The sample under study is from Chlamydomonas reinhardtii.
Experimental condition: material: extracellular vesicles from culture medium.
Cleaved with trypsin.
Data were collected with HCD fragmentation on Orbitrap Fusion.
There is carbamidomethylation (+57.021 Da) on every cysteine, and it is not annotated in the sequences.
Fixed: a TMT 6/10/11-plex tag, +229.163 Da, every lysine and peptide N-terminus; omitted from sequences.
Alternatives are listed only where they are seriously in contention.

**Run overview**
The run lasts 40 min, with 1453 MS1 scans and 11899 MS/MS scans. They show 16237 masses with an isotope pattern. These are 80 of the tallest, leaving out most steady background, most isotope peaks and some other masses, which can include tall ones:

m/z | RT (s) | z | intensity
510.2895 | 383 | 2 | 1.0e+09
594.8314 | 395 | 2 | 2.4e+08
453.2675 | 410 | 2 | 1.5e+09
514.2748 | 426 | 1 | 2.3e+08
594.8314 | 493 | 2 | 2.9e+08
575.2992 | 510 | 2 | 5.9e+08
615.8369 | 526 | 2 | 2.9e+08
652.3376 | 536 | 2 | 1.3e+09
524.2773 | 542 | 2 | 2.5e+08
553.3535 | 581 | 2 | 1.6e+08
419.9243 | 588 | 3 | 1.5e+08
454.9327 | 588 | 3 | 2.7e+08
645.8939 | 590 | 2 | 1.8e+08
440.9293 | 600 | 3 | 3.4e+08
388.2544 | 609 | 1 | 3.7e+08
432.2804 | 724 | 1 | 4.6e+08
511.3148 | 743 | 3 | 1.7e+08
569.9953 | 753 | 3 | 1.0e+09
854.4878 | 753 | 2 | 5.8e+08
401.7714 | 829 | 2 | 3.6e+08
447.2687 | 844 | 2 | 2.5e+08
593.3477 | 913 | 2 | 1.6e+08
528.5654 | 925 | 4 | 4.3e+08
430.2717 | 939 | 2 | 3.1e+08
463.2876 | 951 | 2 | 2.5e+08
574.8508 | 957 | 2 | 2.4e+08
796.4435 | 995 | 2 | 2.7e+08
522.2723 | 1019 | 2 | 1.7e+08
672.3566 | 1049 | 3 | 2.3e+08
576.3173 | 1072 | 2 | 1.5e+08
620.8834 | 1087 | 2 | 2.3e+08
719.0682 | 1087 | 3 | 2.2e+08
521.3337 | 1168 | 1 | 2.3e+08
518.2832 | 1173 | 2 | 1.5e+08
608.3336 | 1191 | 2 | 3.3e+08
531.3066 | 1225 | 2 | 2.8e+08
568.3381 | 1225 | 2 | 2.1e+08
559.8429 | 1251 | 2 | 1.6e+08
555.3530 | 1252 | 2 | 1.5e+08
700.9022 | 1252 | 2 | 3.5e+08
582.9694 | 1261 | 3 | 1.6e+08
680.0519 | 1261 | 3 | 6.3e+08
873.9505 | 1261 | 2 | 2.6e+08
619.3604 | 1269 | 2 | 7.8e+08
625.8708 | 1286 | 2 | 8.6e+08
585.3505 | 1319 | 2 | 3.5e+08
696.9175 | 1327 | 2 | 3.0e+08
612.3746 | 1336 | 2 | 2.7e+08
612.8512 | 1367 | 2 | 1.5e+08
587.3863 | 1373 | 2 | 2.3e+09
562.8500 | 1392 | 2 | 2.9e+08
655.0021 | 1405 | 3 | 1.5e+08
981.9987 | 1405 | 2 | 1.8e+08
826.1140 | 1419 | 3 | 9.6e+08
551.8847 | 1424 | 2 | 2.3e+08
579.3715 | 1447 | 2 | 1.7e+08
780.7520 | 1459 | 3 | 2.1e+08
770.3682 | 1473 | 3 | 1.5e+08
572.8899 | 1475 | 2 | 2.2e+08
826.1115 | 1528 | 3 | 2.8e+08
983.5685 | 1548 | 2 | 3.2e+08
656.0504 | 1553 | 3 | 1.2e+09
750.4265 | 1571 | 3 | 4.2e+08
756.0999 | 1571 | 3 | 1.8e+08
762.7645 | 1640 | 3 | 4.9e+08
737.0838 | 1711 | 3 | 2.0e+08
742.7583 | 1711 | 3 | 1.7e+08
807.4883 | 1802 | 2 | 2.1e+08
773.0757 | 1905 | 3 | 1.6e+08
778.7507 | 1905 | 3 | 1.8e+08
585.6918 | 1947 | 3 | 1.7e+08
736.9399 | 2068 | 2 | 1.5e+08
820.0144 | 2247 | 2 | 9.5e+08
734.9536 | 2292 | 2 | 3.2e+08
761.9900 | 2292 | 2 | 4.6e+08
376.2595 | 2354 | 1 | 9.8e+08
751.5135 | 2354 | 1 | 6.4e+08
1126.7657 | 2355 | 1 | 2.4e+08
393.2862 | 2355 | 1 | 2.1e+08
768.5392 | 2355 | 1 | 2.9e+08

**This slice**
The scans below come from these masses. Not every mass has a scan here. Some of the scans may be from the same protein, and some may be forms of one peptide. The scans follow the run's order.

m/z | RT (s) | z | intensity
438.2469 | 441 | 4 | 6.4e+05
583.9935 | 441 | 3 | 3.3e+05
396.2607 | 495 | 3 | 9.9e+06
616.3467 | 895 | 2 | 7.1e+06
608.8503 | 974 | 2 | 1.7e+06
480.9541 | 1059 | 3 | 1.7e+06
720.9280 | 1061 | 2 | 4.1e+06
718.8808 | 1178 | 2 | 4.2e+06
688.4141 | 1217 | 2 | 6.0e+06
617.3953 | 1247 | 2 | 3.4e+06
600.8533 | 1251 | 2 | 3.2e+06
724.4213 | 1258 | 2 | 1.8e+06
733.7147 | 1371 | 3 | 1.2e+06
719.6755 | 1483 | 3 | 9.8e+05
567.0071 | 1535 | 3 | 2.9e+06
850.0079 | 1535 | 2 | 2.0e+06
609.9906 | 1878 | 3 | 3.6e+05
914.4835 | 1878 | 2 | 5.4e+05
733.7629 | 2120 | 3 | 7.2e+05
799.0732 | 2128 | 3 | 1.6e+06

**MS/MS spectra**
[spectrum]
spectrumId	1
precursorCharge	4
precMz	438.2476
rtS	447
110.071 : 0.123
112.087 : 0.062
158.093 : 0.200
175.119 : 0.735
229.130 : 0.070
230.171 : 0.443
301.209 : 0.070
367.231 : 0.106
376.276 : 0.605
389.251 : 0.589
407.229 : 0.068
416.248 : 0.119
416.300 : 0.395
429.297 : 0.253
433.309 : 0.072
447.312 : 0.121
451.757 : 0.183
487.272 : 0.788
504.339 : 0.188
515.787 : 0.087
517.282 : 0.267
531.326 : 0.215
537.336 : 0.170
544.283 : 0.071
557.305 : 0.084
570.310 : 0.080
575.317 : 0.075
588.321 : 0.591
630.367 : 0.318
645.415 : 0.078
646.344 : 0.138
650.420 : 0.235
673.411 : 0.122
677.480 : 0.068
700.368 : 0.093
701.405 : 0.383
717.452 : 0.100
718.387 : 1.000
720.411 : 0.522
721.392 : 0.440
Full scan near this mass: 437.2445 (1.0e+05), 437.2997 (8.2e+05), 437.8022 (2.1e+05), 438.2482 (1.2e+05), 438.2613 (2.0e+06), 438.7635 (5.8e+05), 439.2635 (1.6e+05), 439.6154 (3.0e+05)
Possible sequences: {"HAVLHDQTN[Deamidated]GAK": "fairly confident"}
Fragment annotation: y1+ 376.276, y2+ 447.312, y3+ 504.339, y5+ 720.411, b1+ 367.231, b3+ 537.336, b4+ 650.420, b6++ 451.757, b7++ 515.787, b8-H2O++ 557.305, imm H 110.071, intact tag 230.171

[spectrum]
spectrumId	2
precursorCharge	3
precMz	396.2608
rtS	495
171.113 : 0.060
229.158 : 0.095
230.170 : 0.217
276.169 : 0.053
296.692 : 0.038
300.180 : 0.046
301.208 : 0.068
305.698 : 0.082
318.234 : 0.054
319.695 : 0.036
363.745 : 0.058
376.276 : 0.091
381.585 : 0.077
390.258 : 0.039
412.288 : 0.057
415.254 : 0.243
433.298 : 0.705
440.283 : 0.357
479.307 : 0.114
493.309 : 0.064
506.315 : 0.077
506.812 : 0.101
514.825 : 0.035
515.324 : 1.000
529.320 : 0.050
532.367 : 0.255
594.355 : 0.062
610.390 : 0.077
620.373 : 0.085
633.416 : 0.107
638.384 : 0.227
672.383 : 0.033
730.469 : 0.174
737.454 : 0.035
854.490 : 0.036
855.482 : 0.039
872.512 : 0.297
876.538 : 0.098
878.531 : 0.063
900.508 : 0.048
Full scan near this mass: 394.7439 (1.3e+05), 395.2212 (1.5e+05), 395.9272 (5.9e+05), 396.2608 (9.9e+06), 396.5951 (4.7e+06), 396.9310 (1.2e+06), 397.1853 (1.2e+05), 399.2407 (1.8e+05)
Possible sequences: {"ARPTVGK": "confident"}
Fragment annotation: y1+ 376.276, y2+ 433.298, y3+ 532.367, y4+ 633.416, y5+ 730.469, b1+ 301.208, b2++ 229.158, b2-NH3+ 440.283, b4-NH3+ 638.384, b4-NH3++ 319.695, b5-NH3+ 737.454, p-H2O+++ 390.258, intact tag 230.170

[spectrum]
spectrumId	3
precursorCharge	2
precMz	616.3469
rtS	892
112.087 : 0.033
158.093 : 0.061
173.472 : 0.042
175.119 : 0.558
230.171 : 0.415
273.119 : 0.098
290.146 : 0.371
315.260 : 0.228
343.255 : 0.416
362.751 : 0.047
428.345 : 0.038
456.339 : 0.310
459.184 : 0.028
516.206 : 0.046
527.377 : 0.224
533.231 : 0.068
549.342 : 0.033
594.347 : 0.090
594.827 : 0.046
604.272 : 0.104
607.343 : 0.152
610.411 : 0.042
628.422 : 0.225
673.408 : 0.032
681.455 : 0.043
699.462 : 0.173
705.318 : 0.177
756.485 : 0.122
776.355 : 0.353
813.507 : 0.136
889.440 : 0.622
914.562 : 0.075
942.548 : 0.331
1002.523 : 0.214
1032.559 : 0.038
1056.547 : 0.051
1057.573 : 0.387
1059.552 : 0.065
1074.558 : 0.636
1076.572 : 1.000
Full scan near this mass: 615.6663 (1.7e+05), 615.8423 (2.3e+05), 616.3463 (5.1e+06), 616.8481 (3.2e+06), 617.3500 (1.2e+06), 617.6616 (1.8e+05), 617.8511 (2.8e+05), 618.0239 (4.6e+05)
Possible sequences: {"LLATAGGEDR": "confident"}
Fragment annotation: y1+ 175.119, y2+ 290.146, y5+ 533.231, y6+ 604.272, y7+ 705.318, y8+ 776.355, y9+ 889.440, b1+ 343.255, b2+ 456.339, b3+ 527.377, b4+ 628.422, b5+ 699.462, b6+ 756.485, b7+ 813.507, b8+ 942.548, b9+ 1057.573, y1-NH3+ 158.093, y2-NH3+ 273.119, y4-NH3+ 459.184, y5-NH3+ 516.206, b4-H2O+ 610.411, b5-H2O+ 681.455, a1+ 315.260, a2+ 428.345, p-H2O++ 607.343, imm R-NH3 112.087, intact tag 230.171

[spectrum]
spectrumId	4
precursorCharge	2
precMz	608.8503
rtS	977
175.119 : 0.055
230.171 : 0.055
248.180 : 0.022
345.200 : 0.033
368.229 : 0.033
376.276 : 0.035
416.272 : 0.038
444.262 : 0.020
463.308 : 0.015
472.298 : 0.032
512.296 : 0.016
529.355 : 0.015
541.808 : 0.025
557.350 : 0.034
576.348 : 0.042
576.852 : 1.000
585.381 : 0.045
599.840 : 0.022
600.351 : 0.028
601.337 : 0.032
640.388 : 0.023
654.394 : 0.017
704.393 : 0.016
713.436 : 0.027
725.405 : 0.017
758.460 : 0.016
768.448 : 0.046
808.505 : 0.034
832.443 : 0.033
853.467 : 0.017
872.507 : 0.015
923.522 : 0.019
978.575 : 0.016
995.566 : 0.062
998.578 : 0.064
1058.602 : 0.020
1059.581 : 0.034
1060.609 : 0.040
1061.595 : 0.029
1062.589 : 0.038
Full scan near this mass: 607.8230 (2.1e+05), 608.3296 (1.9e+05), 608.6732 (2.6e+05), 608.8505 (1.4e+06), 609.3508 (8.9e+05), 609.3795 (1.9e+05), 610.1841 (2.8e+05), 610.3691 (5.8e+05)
Possible sequences: {"DVLM[Oxidation]QPIR": "fairly confident"}
Fragment annotation: y1+ 175.119, y7+ 872.507, b1+ 345.200, b2+ 444.262, b3+ 557.350, b4+ 704.393, b5+ 832.443, y3-NH3+ 368.229, y7-CH4SO+ 808.505, b4-CH4SO+ 640.388, b5-CH4SO+ 768.448, a2+ 416.272, a3+ 529.355, p-CH4SO++ 576.852, p-H2O++ 599.840, intact tag 230.171

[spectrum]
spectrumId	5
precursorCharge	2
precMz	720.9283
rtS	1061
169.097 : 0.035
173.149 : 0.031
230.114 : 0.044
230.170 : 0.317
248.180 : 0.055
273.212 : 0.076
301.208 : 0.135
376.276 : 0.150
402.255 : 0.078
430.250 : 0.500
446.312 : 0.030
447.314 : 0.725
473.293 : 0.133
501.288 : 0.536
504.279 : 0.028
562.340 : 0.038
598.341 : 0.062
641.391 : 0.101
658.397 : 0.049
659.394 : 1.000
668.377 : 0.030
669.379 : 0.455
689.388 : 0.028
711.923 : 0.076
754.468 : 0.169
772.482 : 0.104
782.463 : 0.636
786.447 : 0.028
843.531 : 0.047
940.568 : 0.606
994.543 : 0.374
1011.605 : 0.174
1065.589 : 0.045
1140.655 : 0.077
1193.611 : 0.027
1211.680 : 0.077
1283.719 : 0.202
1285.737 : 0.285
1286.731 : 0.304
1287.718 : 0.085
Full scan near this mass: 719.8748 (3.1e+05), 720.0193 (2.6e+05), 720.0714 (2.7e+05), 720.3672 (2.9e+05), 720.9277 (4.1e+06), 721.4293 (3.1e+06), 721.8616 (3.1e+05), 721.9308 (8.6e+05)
Possible sequences: {"AEAPAIPDAK": "confident"}
Fragment annotation: y1+ 376.276, y2+ 447.314, y3+ 562.340, y4+ 659.394, y5+ 772.482, y7+ 940.568, y8+ 1011.605, y9+ 1140.655, b1+ 301.208, b2+ 430.250, b3+ 501.288, b4+ 598.341, b5+ 669.379, b6+ 782.463, b8+ 994.543, b9+ 1065.589, y5-H2O+ 754.468, a1+ 273.212, a2+ 402.255, a3+ 473.293, p-H2O++ 711.923, int. AP 169.097, intact tag 230.170

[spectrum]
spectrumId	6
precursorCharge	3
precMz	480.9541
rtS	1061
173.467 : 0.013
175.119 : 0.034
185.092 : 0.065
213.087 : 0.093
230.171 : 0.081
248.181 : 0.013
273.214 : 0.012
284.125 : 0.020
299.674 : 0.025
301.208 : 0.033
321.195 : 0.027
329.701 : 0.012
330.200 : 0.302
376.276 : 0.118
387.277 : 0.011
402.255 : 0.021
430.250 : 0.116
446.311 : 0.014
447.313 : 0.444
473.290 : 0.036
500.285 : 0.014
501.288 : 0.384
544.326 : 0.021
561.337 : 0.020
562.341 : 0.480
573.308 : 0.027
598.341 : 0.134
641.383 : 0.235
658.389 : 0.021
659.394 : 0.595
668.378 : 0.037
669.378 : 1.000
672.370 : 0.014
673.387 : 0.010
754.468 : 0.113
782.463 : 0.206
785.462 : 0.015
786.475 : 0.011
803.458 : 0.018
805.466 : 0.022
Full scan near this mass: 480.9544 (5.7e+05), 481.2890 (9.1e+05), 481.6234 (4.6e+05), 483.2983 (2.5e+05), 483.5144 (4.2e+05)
The same neutral mass as scan 5, in a different charge state and at about the same time. The peaks in common include that scan's b3+, b4+, b5+, b6+, y1+, y2+, y3+ and y4+.
Possible sequences: {"AEAPAIPDAK": "confident"}
Fragment annotation: y1+ 376.276, y2+ 447.313, y3+ 562.341, y4+ 659.394, y4++ 330.200, b1+ 301.208, b2+ 430.250, b3+ 501.288, b4+ 598.341, b5+ 669.378, b6+ 782.463, y3-H2O+ 544.326, y4-H2O+ 641.383, y4-H2O++ 321.195, y5-H2O+ 754.468, a1+ 273.214, a2+ 402.255, a3+ 473.290, int. PD-CO 185.092, int. PD 213.087, int. PDA 284.125, intact tag 230.171

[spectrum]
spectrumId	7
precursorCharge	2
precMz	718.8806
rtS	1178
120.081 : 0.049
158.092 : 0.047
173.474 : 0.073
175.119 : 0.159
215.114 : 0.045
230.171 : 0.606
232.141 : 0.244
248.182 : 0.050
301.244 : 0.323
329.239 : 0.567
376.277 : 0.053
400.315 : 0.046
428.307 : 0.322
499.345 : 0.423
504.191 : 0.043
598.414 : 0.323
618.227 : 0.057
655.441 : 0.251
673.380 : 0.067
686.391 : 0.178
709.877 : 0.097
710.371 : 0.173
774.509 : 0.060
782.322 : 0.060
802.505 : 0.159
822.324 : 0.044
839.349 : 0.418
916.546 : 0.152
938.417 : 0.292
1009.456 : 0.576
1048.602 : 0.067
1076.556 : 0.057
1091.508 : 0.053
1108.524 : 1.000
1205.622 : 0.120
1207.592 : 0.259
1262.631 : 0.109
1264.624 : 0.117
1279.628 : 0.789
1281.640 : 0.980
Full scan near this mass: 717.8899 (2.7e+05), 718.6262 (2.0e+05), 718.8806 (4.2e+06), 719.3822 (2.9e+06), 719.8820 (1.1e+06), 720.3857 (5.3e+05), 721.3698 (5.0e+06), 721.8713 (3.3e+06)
Possible sequences: {"VVAVGFNCEGR": "confident"}
Fragment annotation: y1+ 175.119, y2+ 232.141, y6+ 782.322, y7+ 839.349, y8+ 938.417, y9+ 1009.456, y10+ 1108.524, b1+ 329.239, b2+ 428.307, b3+ 499.345, b4+ 598.414, b5+ 655.441, b6+ 802.505, b7+ 916.546, b9+ 1205.622, y1-NH3+ 158.092, y2-NH3+ 215.114, y4-NH3+ 504.191, y5-NH3+ 618.227, y7-NH3+ 822.324, a1+ 301.244, a2+ 400.315, a6+ 774.509, p-H2O++ 709.877, p-NH3++ 710.371, imm F 120.081, intact tag 230.171

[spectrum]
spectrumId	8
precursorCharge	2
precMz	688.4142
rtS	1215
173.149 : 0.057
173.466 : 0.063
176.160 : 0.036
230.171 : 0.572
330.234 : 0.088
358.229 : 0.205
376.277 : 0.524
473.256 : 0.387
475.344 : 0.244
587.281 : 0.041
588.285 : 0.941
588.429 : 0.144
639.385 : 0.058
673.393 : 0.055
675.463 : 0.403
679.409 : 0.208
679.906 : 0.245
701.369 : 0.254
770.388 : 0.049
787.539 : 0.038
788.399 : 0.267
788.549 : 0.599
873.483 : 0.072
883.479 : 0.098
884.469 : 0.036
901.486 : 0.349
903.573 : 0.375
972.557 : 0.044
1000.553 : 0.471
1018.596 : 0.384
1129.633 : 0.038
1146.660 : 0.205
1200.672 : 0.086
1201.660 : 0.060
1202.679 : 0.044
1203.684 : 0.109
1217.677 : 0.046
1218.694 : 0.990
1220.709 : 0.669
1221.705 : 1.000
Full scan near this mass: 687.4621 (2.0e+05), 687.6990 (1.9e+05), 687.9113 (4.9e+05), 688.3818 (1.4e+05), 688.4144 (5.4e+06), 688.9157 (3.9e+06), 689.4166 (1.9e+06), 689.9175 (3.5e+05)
Possible sequences: {"QDDISLVK": "confident"}
Fragment annotation: y1+ 376.277, y2+ 475.344, y3+ 588.429, y4+ 675.463, y5+ 788.549, y6+ 903.573, y7+ 1018.596, b1+ 358.229, b2+ 473.256, b3+ 588.285, b4+ 701.369, b5+ 788.399, b6+ 901.486, b7+ 1000.553, b5-H2O+ 770.388, b6-H2O+ 883.479, a1+ 330.234, a7+ 972.557, p-H2O++ 679.409, p-NH3++ 679.906, intact tag 230.171

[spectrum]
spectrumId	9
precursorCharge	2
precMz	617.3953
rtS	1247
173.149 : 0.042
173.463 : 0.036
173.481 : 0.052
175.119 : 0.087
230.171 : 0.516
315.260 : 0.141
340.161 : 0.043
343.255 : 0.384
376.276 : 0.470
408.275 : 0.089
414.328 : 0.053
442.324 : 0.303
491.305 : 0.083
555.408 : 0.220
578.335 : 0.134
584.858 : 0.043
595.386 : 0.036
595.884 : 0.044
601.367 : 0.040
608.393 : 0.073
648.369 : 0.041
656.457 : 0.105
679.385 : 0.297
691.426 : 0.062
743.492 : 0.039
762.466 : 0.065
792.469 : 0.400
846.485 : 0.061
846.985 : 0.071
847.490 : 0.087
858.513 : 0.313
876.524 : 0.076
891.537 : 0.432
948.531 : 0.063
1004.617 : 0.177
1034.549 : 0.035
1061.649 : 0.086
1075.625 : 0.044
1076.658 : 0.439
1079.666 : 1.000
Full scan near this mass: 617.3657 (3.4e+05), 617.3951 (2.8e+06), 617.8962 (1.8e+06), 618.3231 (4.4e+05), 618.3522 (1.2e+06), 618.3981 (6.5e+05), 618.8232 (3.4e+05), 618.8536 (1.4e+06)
Possible sequences: {"LVLTSDK": "confident"}
Fragment annotation: y1+ 376.276, y2+ 491.305, y3+ 578.335, y4+ 679.385, y5+ 792.469, y6+ 891.537, b1+ 343.255, b2+ 442.324, b3+ 555.408, b4+ 656.457, b5+ 743.492, b6+ 858.513, a1+ 315.260, a2+ 414.328, p-H2O++ 608.393, intact tag 230.171

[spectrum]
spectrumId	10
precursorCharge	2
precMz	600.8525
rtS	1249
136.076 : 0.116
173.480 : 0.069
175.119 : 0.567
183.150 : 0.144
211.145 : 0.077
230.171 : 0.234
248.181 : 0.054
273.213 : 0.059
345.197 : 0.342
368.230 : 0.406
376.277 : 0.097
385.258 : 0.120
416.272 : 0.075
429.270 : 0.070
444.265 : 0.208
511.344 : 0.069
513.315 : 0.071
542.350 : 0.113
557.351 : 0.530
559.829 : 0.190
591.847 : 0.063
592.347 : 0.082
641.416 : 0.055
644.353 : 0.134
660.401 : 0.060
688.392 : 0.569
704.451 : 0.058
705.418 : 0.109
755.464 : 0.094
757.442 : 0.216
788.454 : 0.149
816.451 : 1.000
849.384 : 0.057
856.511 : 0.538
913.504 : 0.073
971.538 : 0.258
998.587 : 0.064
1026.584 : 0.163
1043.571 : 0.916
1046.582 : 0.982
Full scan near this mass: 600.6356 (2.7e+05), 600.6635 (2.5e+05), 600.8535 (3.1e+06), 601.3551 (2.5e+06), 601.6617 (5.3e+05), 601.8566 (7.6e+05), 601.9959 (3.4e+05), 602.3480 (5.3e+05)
Relative to scan 4, the neutral mass is about 16.00 Da lighter. Recurring here: that scan's b1+, b2+, b3+ and y1+. Moved by the same mass: that scan's b4+ to 688.392, b5+ to 816.451, y7+ to 856.511.
Possible sequences: {"DVLMQPIR": "confident"}
Fragment annotation: y1+ 175.119, y3+ 385.258, y4+ 513.315, y5+ 644.353, y6+ 757.442, y7+ 856.511, b1+ 345.197, b2+ 444.265, b3+ 557.351, b4+ 688.392, b5+ 816.451, b6+ 913.504, b7+ 1026.584, y3-NH3+ 368.230, a2+ 416.272, a4+ 660.401, a5+ 788.454, a7+ 998.587, p-H2O++ 591.847, p-NH3++ 592.347, int. PI-CO 183.150, int. PI 211.145, intact tag 230.171

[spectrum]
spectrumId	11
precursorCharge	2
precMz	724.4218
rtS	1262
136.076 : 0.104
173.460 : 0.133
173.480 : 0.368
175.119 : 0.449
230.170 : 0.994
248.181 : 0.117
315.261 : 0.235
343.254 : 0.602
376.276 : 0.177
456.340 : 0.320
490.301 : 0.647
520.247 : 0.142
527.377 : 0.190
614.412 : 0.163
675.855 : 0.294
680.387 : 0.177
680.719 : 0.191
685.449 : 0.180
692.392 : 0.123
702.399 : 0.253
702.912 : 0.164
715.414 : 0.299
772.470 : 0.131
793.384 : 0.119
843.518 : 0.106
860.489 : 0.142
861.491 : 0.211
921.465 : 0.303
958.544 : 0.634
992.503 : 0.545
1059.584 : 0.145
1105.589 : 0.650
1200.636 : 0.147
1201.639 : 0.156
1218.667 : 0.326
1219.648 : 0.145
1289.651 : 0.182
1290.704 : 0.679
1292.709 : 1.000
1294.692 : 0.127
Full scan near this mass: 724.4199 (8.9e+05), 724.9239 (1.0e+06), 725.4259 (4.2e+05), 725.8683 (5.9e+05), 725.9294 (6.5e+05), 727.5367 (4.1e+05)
Possible sequences: {"LLASASADTTLR": "confident"}
Fragment annotation: y1+ 175.119, y4+ 490.301, y9+ 921.465, y10+ 992.503, y11+ 1105.589, b1+ 343.254, b2+ 456.340, b3+ 527.377, b4+ 614.412, b5+ 685.449, b6+ 772.470, b7+ 843.518, b8+ 958.544, b9+ 1059.584, a1+ 315.261, p-H2O++ 715.414, intact tag 230.170

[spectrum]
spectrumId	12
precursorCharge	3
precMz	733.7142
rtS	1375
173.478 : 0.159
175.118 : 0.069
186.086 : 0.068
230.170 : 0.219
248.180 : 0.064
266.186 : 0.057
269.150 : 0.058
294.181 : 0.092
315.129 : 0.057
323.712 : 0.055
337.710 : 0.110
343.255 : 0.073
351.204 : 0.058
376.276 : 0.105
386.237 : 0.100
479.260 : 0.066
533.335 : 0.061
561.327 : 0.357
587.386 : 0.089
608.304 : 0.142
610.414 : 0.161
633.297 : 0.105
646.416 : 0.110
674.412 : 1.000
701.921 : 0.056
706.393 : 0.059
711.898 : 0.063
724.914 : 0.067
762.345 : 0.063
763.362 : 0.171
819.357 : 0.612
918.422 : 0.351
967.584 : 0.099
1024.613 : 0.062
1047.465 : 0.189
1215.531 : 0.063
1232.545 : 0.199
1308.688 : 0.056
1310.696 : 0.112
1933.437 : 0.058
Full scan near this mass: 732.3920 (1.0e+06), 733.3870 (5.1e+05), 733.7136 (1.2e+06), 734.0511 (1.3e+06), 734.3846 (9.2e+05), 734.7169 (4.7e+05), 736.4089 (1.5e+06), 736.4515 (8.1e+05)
Possible sequences: {"IM[Oxidation]ALPPVGQEVGENENTR": "confident"}
Fragment annotation: y1+ 175.118, y5+ 633.297, y6+ 762.345, y7+ 819.357, y8+ 918.422, y9+ 1047.465, y11+ 1232.545, y14++ 763.362, b1+ 343.255, b3+ 561.327, b4+ 674.412, b7+ 967.584, b8+ 1024.613, y11-NH3+ 1215.531, b4-CH4SO+ 610.414, a3+ 533.335, a4+ 646.416, int. GQ 186.086, int. PPV 294.181, int. GQE 315.129, int. PPVG 351.204, int. PPVGQ 479.260, int. PPVGQE 608.304, intact tag 230.170

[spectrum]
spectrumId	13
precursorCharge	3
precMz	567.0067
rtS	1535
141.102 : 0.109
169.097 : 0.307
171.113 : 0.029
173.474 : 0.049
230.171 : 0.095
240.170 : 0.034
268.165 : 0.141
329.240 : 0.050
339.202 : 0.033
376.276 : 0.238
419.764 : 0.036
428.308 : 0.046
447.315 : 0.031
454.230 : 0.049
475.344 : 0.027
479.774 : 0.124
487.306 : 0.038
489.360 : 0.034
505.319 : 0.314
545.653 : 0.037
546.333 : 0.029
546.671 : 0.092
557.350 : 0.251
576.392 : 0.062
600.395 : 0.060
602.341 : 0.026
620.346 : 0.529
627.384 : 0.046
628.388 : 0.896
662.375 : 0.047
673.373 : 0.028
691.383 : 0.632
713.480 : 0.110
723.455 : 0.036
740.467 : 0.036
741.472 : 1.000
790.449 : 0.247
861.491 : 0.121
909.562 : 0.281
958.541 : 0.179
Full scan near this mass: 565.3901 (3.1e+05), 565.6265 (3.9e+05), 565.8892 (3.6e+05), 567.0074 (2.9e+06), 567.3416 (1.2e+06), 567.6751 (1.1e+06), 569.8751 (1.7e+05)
Possible sequences: {"VVEAIPAVADEK": "confident"}
Fragment annotation: y1+ 376.276, y2+ 505.319, y3+ 620.346, y4+ 691.383, y5+ 790.449, y6+ 861.491, y7+ 958.541, y7++ 479.774, b1+ 329.240, b2+ 428.308, b3+ 557.350, b4+ 628.388, b5+ 741.472, b7+ 909.562, y2-H2O+ 487.306, y3-H2O+ 602.341, y4-H2O+ 673.373, b5-H2O+ 723.455, a4+ 600.395, a5+ 713.480, int. PA-CO 141.102, int. PA 169.097, int. AV 171.113, int. PAV 268.165, int. PAVA 339.202, int. PAVAD 454.230, intact tag 230.171

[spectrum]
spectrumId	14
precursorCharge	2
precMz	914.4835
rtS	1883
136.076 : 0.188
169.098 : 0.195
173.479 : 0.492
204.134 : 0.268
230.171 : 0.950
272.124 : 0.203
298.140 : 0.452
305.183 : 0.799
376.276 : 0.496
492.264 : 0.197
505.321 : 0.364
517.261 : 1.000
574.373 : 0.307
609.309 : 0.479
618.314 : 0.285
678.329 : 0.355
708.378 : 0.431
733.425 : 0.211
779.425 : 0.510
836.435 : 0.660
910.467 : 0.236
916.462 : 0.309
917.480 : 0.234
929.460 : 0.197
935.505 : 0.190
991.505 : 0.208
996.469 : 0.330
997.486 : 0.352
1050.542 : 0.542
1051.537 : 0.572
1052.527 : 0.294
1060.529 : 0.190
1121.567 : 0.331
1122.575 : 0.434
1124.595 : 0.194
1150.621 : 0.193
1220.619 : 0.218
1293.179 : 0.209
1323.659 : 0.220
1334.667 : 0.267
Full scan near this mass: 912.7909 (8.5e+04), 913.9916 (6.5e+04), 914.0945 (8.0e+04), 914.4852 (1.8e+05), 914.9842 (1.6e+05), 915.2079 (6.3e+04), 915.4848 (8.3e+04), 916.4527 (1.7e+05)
Possible sequences: {"FDADFGNVLDEK": "confident"}
Fragment annotation: y1+ 376.276, y2+ 505.321, y4+ 733.425, y8+ 1150.621, b2+ 492.264, b4+ 678.329, b7+ 996.469, b10+ 1323.659, intact tag 230.171

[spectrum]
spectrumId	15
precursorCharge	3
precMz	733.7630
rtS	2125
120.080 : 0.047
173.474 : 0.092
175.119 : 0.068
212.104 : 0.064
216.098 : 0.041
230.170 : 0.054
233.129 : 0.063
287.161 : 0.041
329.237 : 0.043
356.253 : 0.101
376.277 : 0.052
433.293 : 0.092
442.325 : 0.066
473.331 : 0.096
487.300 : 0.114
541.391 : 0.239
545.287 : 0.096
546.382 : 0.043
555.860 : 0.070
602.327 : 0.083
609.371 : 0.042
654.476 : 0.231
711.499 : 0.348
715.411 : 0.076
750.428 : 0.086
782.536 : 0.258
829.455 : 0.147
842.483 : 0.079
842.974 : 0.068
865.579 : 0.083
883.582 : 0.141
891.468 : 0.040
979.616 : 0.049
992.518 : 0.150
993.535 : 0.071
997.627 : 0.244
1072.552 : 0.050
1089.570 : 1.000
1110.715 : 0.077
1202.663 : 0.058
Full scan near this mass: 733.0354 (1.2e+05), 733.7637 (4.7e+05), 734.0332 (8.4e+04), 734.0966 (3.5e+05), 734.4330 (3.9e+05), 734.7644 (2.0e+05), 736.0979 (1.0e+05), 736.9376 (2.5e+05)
Possible sequences: {"VLVLGATNLPYNLDQAIR": "confident"}
Fragment annotation: y1+ 175.119, y4+ 487.300, y5+ 602.327, y6+ 715.411, y7+ 829.455, y8+ 992.518, y9+ 1089.570, y9++ 545.287, y10+ 1202.663, b1+ 329.237, b2+ 442.325, b3+ 541.391, b4+ 654.476, b5+ 711.499, b6+ 782.536, b7+ 883.582, b8+ 997.627, b9+ 1110.715, y9-NH3+ 1072.552, b7-H2O+ 865.579, b8-H2O+ 979.616, int. TN 216.098, intact tag 230.170

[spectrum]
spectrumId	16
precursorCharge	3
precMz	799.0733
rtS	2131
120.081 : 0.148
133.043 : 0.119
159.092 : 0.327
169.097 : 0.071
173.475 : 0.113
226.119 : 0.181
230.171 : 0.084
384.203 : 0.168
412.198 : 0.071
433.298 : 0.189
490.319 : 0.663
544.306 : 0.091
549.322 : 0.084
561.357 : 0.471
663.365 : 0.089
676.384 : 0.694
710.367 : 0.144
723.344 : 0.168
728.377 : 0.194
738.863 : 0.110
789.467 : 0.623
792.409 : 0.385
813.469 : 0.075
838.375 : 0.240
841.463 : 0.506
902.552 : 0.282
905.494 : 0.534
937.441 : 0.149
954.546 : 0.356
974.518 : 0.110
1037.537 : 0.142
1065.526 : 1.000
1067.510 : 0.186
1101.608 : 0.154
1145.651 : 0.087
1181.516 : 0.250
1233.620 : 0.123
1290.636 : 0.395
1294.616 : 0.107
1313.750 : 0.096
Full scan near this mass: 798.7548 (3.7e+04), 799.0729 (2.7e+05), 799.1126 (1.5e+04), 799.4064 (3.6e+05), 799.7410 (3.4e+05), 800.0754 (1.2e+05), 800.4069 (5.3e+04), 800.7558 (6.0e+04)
Possible sequences: {"ENAPSIIFIDEVDSLCSTR": "fairly confident"}
Fragment annotation: y6+ 723.344, y7+ 838.375, y8+ 937.441, y10+ 1181.516, b5+ 728.377, b6+ 841.463, b7+ 954.546, b8+ 1101.608, b5-H2O+ 710.367, a6+ 813.469, imm F 120.081, imm C(cam) 133.043, intact tag 230.171

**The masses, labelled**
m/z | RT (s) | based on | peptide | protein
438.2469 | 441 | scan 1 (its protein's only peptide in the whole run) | HAVLHDQTN[Deamidated]GAK | 2-oxoglutarate dehydrogenase, mitochondrial (A0A2K3D581) (rests on one peptide)
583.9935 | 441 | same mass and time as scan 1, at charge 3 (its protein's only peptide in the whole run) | HAVLHDQTN[Deamidated]GAK | 2-oxoglutarate dehydrogenase, mitochondrial (A0A2K3D581) (rests on one peptide)
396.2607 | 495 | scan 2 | ARPTVGK | Uncharacterized protein (A8IAJ1)
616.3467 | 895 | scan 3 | LLATAGGEDR | Uncharacterized protein (A0A2K3DI66)
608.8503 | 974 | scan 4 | DVLM[Oxidation]QPIR | Uncharacterized protein (A8IAJ1)
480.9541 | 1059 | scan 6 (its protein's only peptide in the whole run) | AEAPAIPDAK | Uncharacterized protein (A0A2K3D506) (rests on one peptide)
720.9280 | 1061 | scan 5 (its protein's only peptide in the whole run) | AEAPAIPDAK | Uncharacterized protein (A0A2K3D506) (rests on one peptide)
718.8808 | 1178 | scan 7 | VVAVGFNCEGR | Uncharacterized protein (A0A2K3DI66)
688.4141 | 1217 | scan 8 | QDDISLVK | Gliding motility related CaM kinase (Q6V8K6)
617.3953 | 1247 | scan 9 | LVLTSDK | Uncharacterized protein (A0A2K3D970)
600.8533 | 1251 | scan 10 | DVLMQPIR | Uncharacterized protein (A8IAJ1)
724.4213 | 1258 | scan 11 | LLASASADTTLR | Uncharacterized protein (A0A2K3DI66)
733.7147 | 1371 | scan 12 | IM[Oxidation]ALPPVGQEVGENENTR | Gliding motility related CaM kinase (Q6V8K6)
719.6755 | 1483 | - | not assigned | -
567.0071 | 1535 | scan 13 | VVEAIPAVADEK | Gliding motility related CaM kinase (Q6V8K6)
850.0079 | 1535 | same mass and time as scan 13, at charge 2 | VVEAIPAVADEK | Gliding motility related CaM kinase (Q6V8K6)
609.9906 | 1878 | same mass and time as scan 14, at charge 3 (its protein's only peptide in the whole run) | FDADFGNVLDEK | Cilia- and flagella-associated protein 263 (A0A2K3CQ22) (rests on one peptide)
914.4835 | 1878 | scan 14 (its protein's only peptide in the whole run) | FDADFGNVLDEK | Cilia- and flagella-associated protein 263 (A0A2K3CQ22) (rests on one peptide)
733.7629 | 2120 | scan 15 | VLVLGATNLPYNLDQAIR | Uncharacterized protein (A8IAJ1)
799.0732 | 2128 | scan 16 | ENAPSIIFIDEVDSLCSTR | Uncharacterized protein (A8IAJ1)

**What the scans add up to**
- Scans 2, 4, 10, 15 and 16: 4 peptides of Uncharacterized protein (CHLRE_02g079300v5, A8IAJ1). These scans cover residues 219-237, 266-283, 341-348 and 412-418 of its 436 residues.
- Scans 3, 7 and 11: 3 peptides of Uncharacterized protein (CHLRE_08g382620v5, A0A2K3DI66). These scans cover residues 92-101, 125-135 and 305-316 of its 748 residues.
- Scans 8, 12 and 13: 3 peptides of Gliding motility related CaM kinase (CHLRE_16g665364v5, Q6V8K6). These scans cover residues 80-91, 216-233 and 325-332 of its 465 residues.